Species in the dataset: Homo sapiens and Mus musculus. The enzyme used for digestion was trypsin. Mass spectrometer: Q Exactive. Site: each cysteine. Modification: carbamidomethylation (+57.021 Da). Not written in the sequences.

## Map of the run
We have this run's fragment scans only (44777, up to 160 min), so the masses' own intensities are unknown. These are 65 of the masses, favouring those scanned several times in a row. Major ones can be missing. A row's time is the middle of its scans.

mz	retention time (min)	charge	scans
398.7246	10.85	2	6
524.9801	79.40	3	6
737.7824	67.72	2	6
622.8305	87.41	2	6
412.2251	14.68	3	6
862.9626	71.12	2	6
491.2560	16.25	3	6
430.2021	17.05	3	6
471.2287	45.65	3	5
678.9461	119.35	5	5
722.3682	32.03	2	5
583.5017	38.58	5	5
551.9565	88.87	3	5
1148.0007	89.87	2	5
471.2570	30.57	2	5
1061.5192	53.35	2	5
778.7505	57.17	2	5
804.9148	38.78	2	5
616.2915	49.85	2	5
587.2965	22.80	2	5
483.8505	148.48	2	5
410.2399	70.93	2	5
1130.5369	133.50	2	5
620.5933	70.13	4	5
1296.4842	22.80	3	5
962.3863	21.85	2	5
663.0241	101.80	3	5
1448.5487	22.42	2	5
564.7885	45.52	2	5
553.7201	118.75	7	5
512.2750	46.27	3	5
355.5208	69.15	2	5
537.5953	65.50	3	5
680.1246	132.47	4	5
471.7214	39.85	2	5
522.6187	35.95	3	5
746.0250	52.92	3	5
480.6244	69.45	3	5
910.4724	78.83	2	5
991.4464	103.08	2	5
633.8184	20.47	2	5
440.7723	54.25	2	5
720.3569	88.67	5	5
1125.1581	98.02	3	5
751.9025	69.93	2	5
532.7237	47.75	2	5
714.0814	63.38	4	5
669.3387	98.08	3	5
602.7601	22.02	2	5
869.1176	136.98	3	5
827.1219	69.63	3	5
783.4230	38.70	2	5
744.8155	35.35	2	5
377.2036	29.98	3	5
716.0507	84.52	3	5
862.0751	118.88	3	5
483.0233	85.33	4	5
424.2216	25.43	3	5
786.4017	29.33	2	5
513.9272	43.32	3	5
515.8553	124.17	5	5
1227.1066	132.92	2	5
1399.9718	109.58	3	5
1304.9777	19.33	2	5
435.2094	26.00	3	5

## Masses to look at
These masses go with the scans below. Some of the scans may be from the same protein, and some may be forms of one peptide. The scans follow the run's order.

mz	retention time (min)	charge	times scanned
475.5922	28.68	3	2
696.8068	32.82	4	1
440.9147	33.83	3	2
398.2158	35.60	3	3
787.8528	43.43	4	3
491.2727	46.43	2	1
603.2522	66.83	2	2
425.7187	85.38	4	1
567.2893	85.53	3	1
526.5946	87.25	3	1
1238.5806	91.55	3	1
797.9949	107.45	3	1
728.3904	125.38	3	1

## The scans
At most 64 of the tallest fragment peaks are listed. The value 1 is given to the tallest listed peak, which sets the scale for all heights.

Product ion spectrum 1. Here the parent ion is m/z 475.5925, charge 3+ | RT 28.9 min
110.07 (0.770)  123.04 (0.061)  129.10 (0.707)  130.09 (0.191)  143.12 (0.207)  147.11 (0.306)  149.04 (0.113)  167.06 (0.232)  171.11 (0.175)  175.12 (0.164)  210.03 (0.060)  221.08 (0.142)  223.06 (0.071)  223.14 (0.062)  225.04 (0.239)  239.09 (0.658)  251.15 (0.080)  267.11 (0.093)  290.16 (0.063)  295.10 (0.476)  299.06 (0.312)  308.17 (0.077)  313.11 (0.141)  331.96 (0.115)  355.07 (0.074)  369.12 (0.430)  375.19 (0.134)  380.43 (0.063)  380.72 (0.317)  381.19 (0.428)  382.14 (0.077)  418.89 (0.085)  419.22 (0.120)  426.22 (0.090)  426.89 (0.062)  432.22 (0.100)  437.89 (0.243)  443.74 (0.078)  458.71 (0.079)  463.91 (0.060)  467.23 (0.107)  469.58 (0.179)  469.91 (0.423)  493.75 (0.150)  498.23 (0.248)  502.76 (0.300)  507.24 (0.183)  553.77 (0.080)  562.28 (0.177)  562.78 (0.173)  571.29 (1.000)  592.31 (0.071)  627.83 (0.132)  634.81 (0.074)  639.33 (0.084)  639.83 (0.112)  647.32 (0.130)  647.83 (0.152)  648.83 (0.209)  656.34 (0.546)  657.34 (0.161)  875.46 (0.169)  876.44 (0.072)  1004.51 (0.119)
Best hit: LGIHEDSQNRKK (99%)
From: Heat shock protein HSP 90-alpha (HSP90AA1, P07900, Homo sapiens)
Explained peaks: y9 2+ (571.29), immonium H (110.07), y1-H2O (129.10), y11 2+ (656.34), precursor-NH3 3+ (469.91), y6 2+ (380.72), y1 (147.11), y8 2+ (502.76), y11 3+ (437.89), a2 (143.12), y1-NH3 (130.09), y9-H2O 2+ (562.28), b2 (171.11), y9-NH3 2+ (562.78), y7 (875.46), y11-NH3 2+ (647.83), y8-H2O 2+ (493.75), y10 2+ (627.83), y10 3+ isotope (419.22), y8 (1004.51), b11 2+ (639.83), internal HE (267.11), y10 3+ (418.89), internal IH (251.15), internal GIH (308.17), internal HED (382.14)

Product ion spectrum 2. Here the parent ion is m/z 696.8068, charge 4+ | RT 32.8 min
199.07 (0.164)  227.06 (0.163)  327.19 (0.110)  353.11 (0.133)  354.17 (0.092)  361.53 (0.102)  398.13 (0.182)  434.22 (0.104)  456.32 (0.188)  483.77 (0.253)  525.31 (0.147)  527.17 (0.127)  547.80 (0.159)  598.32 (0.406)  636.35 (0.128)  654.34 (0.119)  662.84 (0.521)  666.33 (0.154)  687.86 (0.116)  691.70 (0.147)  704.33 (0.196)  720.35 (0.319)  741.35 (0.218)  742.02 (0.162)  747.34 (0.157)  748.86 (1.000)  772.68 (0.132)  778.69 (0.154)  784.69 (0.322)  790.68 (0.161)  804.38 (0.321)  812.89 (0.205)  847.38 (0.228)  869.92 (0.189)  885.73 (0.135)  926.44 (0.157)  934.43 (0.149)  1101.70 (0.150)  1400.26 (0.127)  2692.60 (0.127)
Best hit: EDGNEEDKENQGDETQGQQPPQRR (99%)
From: Y-box-binding protein 1 (YBX1, P67809, Homo sapiens)
Explained peaks: y13 2+ (748.86), y11 2+ (662.84), y10 2+ (598.32), y14-NH3 2+ (804.38), y12 2+ (720.35), y8 2+ (483.77), y22 3+ (847.38), y14 2+ (812.89), y18 3+ (704.33), y15 2+ (869.92), b4-H2O (398.13), b2-H2O (227.06), y9 2+ (547.80), y19 3+ (747.34), y16 2+ (934.43), y23 3+ (885.73), y5-NH3 (636.35), b5-H2O (527.17), y5 2+ (327.19)

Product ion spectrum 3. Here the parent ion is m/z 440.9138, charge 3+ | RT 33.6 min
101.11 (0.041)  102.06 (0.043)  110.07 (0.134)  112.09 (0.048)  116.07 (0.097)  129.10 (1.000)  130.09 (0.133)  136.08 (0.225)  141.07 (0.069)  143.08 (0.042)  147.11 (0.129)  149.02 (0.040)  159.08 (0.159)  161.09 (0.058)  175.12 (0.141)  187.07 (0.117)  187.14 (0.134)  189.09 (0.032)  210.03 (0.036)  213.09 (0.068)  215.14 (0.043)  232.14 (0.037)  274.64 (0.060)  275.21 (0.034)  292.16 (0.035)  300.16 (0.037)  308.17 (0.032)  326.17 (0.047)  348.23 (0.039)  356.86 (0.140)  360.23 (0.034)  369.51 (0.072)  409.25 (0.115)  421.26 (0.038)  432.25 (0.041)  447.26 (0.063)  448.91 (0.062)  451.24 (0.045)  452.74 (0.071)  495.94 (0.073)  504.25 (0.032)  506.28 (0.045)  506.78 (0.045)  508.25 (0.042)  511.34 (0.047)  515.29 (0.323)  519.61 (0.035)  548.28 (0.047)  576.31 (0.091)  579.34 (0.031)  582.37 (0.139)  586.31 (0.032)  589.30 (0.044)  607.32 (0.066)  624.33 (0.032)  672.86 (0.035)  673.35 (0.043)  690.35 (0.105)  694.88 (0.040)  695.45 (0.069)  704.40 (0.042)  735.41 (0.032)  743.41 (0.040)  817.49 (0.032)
Best hit: YKPDLKEGSRK (99%)
From: Protein SON (SON, P18583, Homo sapiens)
Explained peaks: y1-H2O (129.10), y9 2+ (515.29), immonium Y (136.08), y1-NH3 (130.09), y1 (147.11), y7 2+ (409.25), y5 (576.31), y4 (447.26), immonium R-NH3 (112.09), internal PDL (326.17), y9-NH3 2+ (506.78), y9-H2O 2+ (506.28), immonium E (102.06), y6 (704.40), immonium K (101.11), b2 (292.16), b4 (504.25), y7 (817.49), y10 2+ (579.34)

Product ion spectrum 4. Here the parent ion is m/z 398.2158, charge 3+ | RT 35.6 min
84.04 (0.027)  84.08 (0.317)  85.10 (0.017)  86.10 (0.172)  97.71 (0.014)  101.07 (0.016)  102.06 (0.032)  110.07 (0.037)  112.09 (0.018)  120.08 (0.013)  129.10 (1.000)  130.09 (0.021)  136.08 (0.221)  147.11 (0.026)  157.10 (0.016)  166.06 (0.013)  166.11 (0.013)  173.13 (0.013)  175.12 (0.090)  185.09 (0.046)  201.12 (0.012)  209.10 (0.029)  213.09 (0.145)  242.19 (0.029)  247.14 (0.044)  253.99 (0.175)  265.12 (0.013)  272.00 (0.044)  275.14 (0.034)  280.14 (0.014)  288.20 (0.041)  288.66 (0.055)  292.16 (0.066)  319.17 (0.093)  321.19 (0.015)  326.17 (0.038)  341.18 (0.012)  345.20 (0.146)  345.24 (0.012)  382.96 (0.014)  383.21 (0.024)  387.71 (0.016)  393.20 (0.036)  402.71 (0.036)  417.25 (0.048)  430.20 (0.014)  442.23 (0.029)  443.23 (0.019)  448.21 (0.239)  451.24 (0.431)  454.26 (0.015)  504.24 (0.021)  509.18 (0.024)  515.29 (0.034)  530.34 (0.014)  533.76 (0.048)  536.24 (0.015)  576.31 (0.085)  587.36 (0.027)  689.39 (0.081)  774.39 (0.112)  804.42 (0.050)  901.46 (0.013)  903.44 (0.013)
Relative to scan 3, the neutral mass is about 128.09 Da lighter. The peaks in common include that scan's b2 and b4. Moved by the same mass, divided by the ion's charge: scan 3's y4 to 319.17 (y3 here), y5 to 448.21 (y4 here), y6 to 576.31 (y5 here), y7 to 689.39 (y6 here), y7 2+ to 345.20 (y6 2+ here).
Best hit: YKPDLKEGSR (99%)
From: Protein SON (SON, P18583, Homo sapiens)
Explained peaks: y8 2+ (451.24), immonium K-NH3 (84.08), y4 (448.21), immonium Y (136.08), immonium L/I (86.10), y6 2+ (345.20), internal PD (213.09), y3 (319.17), y1 (175.12), y5 (576.31), y6 (689.39), b2 (292.16), y5 2+ (288.66), y7 (804.42), internal PD-CO (185.09), internal PDL (326.17), y7 2+ (402.71), b2-NH3 (275.14), y9 2+ (515.29), immonium E (102.06), internal LK (242.19), y8-H2O 2+ (442.23), immonium E-H2O (84.04), b4 (504.24), immonium R-NH3 (112.09), internal KPDL (454.26), y5-NH3 2+ (280.14), y4-H2O (430.20), y8 (901.46), internal KPD (341.18)

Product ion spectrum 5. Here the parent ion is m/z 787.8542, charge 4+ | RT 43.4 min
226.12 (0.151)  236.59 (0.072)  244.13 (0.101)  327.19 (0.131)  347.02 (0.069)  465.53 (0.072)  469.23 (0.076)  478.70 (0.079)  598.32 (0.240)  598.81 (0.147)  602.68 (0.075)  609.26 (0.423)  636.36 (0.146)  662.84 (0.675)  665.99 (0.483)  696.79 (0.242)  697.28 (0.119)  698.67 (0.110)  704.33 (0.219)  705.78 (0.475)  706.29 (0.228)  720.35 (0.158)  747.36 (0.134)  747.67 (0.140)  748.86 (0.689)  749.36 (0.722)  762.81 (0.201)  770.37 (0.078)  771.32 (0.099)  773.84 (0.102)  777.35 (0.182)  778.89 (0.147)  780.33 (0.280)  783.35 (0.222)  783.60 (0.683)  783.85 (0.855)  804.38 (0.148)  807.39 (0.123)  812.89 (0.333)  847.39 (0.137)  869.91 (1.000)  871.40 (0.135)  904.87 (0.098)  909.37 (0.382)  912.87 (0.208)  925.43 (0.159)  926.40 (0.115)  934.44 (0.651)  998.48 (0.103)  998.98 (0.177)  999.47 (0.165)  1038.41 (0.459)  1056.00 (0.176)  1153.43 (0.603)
Compared with scan 2, this peptide measures about 364.19 Da heavier. The peaks in common include that scan's y12 2+, y13 2+, y14 2+, y15 2+, y16 2+, y18 3+, y19 3+ and y22 3+.
Best hit: (pyro)-QPREDGNEEDKENQGDETQGQQPPQRR (99%)
From: Y-box-binding protein 1 (YBX1, P67809, Homo sapiens)
Explained peaks: y15 2+ (869.91), precursor-NH3 4+ isotope (783.85), y13 2+ isotope (749.36), y13 2+ (748.86), precursor-NH3 4+ (783.60), y11 2+ (662.84), y16 2+ (934.44), b10 (1153.43), y17 3+ (665.99), b9 (1038.41), b5 (609.26), b8 (909.37), y14 2+ (812.89), b7 (780.33), b12-H2O 2+ (696.79), y10 2+ (598.32), precursor-H2O 4+ (783.35), y18 3+ (704.33), b16 2+ (912.87), b13 2+ (762.81), y17 2+ isotope (998.98), y18 2+ (1056.00), y16-H2O 2+ (925.43), y12 2+ (720.35), internal QP (226.12), y14-NH3 2+ (804.38), y5-NH3 (636.36), y22 3+ (847.39), y19 3+ (747.36), y5 2+ (327.19), b12-NH3 2+ (697.28), y17 2+ (998.48), internal DK (244.13)

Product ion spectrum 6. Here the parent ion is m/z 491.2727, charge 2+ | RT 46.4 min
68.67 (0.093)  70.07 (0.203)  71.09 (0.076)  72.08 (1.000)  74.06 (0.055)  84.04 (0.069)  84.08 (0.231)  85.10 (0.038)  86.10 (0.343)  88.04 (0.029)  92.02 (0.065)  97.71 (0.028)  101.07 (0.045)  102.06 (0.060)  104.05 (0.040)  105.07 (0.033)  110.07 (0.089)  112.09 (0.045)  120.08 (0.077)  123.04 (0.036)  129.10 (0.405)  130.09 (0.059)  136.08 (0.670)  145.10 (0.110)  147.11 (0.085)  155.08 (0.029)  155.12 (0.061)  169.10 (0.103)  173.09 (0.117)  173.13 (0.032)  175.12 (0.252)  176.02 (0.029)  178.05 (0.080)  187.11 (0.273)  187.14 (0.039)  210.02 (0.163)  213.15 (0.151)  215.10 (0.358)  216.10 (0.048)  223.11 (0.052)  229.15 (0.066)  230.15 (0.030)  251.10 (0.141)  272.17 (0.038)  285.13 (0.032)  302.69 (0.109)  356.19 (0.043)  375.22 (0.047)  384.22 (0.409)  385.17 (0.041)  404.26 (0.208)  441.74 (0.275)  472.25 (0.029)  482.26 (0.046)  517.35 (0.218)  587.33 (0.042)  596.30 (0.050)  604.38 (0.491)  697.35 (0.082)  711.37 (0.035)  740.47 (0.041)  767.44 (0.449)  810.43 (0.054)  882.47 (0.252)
Best hit: VDYSITKR (99%)
From: Transformer-2 protein homolog alpha (TRA2A, Q13595, Homo sapiens)
Explained peaks: immonium V (72.08), immonium Y (136.08), y5 (604.38), y6 (767.44), y6 2+ (384.22), b2 (215.10), immonium L/I (86.10), y7 2+ (441.74), a2 (187.11), y7 (882.47), y1 (175.12), immonium K-NH3 (84.08), y4 (517.35), y3 (404.26), internal YS (251.10), y5 2+ (302.69), immonium T (74.06), internal YS-CO (223.11), y6-H2O 2+ (375.22), immonium R-NH3 (112.09), internal TK (230.15), immonium D (88.04)

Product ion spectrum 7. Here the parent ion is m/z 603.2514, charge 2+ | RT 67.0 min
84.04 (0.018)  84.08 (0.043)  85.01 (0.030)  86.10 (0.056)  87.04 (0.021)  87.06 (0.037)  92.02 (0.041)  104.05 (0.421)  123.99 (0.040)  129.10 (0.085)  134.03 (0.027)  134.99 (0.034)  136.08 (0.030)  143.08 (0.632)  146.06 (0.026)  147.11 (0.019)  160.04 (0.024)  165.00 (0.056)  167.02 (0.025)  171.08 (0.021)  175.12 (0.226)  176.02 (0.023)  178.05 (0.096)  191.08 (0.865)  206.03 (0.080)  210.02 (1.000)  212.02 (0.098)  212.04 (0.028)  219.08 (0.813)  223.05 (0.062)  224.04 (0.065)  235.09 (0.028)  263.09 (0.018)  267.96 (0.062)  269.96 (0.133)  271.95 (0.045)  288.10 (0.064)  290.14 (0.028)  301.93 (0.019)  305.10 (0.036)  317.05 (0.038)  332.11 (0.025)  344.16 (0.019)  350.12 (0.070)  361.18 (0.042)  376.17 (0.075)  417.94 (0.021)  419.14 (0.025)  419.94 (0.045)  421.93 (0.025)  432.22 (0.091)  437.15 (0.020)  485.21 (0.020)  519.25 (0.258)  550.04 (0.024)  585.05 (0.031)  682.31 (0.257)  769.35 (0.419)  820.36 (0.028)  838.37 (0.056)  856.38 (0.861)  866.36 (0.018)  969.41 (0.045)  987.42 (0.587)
Best hit: SMMSSYSAADR (99%)
From: Protein SON (SON, P18583, Homo sapiens)
Explained peaks: a2 (191.08), y8 (856.38), b2 (219.08), internal AA (143.08), y9 (987.42), immonium M (104.05), y7 (769.35), y5 (519.25), y6 (682.31), y1 (175.12), y4 (432.22), y7-H2O 2+ (376.17), b3 (350.12), y8-H2O (838.37), y9-H2O (969.41), y3 (361.18), immonium Y (136.08), y2 (290.14), internal MM-CO (235.09), b4-H2O (419.14), b3-H2O (332.11), y9-H2O 2+ (485.21), b4 (437.15), y3-NH3 (344.16), internal MM (263.09)

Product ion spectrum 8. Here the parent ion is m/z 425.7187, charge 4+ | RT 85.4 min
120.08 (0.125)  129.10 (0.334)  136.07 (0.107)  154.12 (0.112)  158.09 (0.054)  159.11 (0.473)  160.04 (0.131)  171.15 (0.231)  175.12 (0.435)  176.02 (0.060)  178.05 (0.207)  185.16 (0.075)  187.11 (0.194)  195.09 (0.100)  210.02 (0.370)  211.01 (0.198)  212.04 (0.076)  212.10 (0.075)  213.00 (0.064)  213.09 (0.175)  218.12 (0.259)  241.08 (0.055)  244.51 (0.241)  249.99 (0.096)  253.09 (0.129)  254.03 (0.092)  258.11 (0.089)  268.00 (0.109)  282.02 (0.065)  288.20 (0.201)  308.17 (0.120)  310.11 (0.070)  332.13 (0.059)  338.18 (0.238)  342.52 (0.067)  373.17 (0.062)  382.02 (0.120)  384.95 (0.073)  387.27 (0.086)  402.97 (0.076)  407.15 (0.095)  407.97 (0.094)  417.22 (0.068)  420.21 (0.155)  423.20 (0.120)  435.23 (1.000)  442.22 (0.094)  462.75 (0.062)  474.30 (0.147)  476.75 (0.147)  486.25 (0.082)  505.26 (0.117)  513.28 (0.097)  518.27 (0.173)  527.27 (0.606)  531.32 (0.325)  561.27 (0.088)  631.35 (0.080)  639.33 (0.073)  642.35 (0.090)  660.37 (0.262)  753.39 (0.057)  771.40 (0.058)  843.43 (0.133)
Best hit: LGHDPYRLTPDPYR (99%)
From: Protein SON (SON, P18583, Homo sapiens)
Explained peaks: y3 (435.23), b9 2+ (527.27), y1 (175.12), y3 2+ (218.12), y2 (338.18), b9-H2O 2+ (518.27), b7 2+ (420.21), b8 2+ (476.75), y7-H2O (843.43), b3 (308.17), b4 (423.20), immonium Y (136.07), internal PYRLT (631.35), b4 2+ (212.10), y10 2+ (639.33), internal GHD (310.11), y3-H2O (417.22), y1-NH3 (158.09)
Further peaks fit a co-eluting peptide: SVEGLQEGSVLR, charge 3, m/z 425.23; its peaks: b2 (187.11), y2 (288.20), b4 (373.17), y3 (387.27), y4 (474.30), b5 (486.25), y5 (531.32), y6 (660.37)

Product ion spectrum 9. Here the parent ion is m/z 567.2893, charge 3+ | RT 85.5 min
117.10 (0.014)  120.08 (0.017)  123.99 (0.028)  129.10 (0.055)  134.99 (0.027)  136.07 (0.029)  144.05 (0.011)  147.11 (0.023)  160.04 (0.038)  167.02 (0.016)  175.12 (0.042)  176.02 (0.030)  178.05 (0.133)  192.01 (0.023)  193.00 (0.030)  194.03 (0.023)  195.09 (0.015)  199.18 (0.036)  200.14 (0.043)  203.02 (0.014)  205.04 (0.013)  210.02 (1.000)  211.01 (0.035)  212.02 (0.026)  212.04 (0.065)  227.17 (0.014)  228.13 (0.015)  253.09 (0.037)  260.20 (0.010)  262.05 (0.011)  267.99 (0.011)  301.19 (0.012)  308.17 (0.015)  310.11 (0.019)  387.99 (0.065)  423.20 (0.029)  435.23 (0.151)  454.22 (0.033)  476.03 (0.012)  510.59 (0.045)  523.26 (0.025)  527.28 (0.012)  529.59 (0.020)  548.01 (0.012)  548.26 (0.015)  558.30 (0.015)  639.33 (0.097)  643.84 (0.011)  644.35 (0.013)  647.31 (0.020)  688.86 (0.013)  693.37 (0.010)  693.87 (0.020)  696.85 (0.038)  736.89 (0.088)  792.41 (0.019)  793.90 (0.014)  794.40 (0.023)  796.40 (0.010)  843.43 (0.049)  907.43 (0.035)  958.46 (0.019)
The same neutral mass as scan 8, in a different charge state and at about the same time. Recurring here: that scan's b3, b4, b9 2+, y1, y3 and y10 2+.
Best hit: LGHDPYRLTPDPYR (90%)
From: Protein SON (SON, P18583, Homo sapiens)
Explained peaks: y3 (435.23), y10 2+ (639.33), y7-H2O (843.43), y12 3+ (510.59), y1 (175.12), y11 2+ (696.85), b4 (423.20), immonium Y (136.07), y5 (647.31), y13 3+ (529.59), b3 (308.17), b9 2+ (527.28)

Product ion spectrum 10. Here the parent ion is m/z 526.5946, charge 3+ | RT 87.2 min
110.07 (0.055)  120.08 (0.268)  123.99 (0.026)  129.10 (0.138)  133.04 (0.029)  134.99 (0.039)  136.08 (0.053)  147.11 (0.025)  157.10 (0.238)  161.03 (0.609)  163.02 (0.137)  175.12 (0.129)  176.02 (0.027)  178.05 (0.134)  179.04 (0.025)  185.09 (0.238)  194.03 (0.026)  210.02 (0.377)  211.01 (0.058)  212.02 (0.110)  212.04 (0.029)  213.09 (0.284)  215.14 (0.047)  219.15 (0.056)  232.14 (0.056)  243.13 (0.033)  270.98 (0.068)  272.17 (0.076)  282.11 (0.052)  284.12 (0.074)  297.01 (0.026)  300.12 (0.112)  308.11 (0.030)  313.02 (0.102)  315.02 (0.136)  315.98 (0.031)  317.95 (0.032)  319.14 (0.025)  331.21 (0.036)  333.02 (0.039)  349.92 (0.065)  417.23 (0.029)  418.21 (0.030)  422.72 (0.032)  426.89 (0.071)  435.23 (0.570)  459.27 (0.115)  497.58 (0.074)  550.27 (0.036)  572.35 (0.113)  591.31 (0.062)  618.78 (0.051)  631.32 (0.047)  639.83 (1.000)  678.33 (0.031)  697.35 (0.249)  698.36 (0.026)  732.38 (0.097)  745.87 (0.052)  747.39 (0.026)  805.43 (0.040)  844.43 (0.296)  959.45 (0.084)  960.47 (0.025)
Best hit: SPDPYRLAQDPYR (99%)
From: Protein SON (SON, P18583, Homo sapiens)
Explained peaks: y10 2+ (639.83), y3 (435.23), y7-H2O (844.43), internal PD (213.09), y11 2+ (697.35), b2 (185.09), a2 (157.10), y1 (175.12), b3 (300.12), y12 3+ (497.58), y10 3+ (426.89), y9 2+ (591.31), immonium Y (136.08), b3-H2O (282.11), y12 2+ (745.87), y10-NH3 2+ (631.32), y7-H2O 2+ (422.72), y5 (678.33), y3-NH3 (418.21), y3-H2O (417.23)
Further peaks fit a co-eluting peptide: GDFCIQVGR, charge 2, m/z 526.25; its peaks: y2 (232.14), y3 (331.21), y4 (459.27), y5 (572.35), y6 (732.38)

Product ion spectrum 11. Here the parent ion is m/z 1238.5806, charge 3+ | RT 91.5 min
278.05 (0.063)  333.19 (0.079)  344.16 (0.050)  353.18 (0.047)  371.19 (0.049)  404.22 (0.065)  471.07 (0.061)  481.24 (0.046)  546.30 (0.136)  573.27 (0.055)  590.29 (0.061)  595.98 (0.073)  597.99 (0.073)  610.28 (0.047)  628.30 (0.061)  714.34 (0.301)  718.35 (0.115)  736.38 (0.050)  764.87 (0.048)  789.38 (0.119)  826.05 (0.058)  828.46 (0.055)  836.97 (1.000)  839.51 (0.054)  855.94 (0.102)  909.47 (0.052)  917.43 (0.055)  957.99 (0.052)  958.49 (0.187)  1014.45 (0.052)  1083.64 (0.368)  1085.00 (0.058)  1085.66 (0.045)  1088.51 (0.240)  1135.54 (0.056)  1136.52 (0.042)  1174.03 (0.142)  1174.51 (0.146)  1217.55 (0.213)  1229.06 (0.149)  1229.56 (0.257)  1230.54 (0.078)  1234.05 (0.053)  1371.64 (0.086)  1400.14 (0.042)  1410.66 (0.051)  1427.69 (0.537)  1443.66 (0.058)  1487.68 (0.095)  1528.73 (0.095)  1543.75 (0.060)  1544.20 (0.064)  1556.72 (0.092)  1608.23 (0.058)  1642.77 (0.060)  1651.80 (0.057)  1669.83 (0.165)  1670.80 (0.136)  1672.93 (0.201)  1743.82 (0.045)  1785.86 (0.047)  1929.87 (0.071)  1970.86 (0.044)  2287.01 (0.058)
Best hit: EIQQELSSGRNEGQLN(deam)GETNTPIEGNQAGDAAASAR (90%)
From: Protein SON (SON, P18583, Homo sapiens)
Explained peaks: y15 (1427.69), y15 2+ (714.34), y12 (1088.51), y13 (1217.55), b15 (1669.83), y6 (546.30), y9 (789.38), y8 (718.35), y16 (1528.73), b14 (1556.72), b12 (1371.64), y3 (333.19), y20 (1929.87), y4 (404.22), b5 (628.30), y17 (1642.77), y29 2+ (1443.66), b21 (2287.01), b20-NH3 2+ (1085.00), y32 2+ (1608.23), b15-H2O (1651.80), y10 (917.43), y11-NH3 (1014.45), b13-H2O (1410.66), b3 (371.19), y16 2+ (764.87), b5-H2O (610.28), b3-H2O (353.18), b4-H2O (481.24), y18 (1743.82), y28 2+ (1400.14)

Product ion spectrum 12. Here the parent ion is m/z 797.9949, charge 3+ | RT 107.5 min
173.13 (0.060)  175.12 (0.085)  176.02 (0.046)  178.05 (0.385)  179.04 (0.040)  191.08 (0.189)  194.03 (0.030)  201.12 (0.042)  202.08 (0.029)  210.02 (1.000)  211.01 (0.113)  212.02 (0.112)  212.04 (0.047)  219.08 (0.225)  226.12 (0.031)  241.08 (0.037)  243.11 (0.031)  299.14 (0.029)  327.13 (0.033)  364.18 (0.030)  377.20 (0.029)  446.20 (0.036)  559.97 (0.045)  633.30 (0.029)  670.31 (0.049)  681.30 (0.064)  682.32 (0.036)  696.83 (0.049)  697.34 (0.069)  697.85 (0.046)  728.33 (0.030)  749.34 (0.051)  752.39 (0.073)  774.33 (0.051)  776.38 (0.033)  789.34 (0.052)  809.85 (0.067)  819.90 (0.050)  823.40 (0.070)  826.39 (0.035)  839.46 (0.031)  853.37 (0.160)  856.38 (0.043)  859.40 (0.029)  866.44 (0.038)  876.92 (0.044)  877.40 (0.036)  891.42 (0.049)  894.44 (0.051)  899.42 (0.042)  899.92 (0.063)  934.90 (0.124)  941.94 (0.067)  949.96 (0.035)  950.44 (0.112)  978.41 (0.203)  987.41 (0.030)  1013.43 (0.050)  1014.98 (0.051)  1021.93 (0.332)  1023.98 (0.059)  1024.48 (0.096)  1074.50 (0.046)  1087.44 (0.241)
Against scan 7, this peptide measures about 1186.47 Da heavier. Shared peaks include that scan's b2, y1, y8 and y9.
Best hit: SMMSSYSAADRSMMSSYSAADR (99%)
From: Protein SON (SON, P18583, Homo sapiens)
Explained peaks: y19 2+ (1021.93), y20 2+ (1087.44), b2 (219.08), y18 2+ (978.41), a2 (191.08), y16 2+ (853.37), y17 2+ (934.90), y1 (175.12), y15 2+ (809.85), y12 2+ (681.30), y14 2+ (774.33), y8 (856.38), y9 (987.41)

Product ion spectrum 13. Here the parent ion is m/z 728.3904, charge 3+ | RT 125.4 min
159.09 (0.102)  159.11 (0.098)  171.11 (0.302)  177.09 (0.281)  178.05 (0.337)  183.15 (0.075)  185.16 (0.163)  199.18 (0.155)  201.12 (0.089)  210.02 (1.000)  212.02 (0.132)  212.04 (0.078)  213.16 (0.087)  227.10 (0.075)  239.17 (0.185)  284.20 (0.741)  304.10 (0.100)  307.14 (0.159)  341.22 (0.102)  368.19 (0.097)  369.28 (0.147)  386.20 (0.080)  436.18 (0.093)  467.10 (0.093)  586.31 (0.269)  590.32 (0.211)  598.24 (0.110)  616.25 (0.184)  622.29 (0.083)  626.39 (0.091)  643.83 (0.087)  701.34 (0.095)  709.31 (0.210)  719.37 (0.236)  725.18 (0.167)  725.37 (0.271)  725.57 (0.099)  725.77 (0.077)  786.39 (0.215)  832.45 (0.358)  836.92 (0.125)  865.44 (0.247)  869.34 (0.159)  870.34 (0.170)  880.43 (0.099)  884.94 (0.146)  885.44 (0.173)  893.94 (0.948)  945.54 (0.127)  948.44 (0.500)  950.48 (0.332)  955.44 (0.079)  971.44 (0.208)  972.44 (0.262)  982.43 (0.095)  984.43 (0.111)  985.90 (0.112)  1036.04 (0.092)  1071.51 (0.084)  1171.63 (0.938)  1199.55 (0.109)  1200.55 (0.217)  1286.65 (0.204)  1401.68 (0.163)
Best hit: IGIIGGTGLDDPEILEGRTEK (99%)
From: S-methyl-5'-thioadenosine phosphorylase (MTAP, Q13126, Homo sapiens)
Explained peaks: y17 2+ (893.94), y10 (1171.63), b3 (284.20), y7 (832.45), y18 2+ (950.48), b2 (171.11), y10 2+ (586.31), y16 2+ (865.44), y6 (719.37), y14 2+ (786.39), y5 (590.32), y11 (1286.65), y17-NH3 2+ (885.44), y12 (1401.68), y17-H2O 2+ (884.94), y8 (945.54), y15 2+ (836.92), internal GIIG (341.22), y12 2+ (701.34), y11 2+ (643.83), internal PE (227.10)
Further peaks fit a co-eluting peptide: VLNDRDEEVELCSSVECK, charge 3, m/z 727.67; its peaks: b2 (213.16), y2 (307.14), y3 (436.18), y5 (622.29), y6 (709.31), y7 (869.34), b8 (971.44), y8 (982.43), b10 (1199.55)

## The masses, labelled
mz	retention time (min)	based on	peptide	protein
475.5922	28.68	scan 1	LGIHEDSQNRKK	HSP90AA1
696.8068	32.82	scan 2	EDGNEEDKENQGDETQGQQPPQRR	YBX1
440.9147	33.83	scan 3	YKPDLKEGSRK	SON
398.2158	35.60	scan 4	YKPDLKEGSR	SON
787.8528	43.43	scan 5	(pyro)-QPREDGNEEDKENQGDETQGQQPPQRR	YBX1
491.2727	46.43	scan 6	VDYSITKR	TRA2A
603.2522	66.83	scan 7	SMMSSYSAADR	SON
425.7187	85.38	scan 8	LGHDPYRLTPDPYR	SON
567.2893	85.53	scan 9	LGHDPYRLTPDPYR	SON
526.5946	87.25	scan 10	SPDPYRLAQDPYR	SON
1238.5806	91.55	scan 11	EIQQELSSGRNEGQLN(deam)GETNTPIEGNQAGDAAASAR	SON
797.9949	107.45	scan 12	SMMSSYSAADRSMMSSYSAADR	SON
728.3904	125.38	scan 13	IGIIGGTGLDDPEILEGRTEK	MTAP

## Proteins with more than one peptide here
- Scans 2 and 5: 2 peptides of Y-box-binding protein 1 (YBX1, P67809, Homo sapiens). These scans cover residues 254-280 of its 324 residues.
- Scans 3, 4, 7, 8, 9, 10, 11 and 12: 7 peptides of Protein SON (SON, P18583, Homo sapiens). These scans cover residues 19-54, 79-89, 910-922, 951-964 and 1091-1112 of its 2426 residues.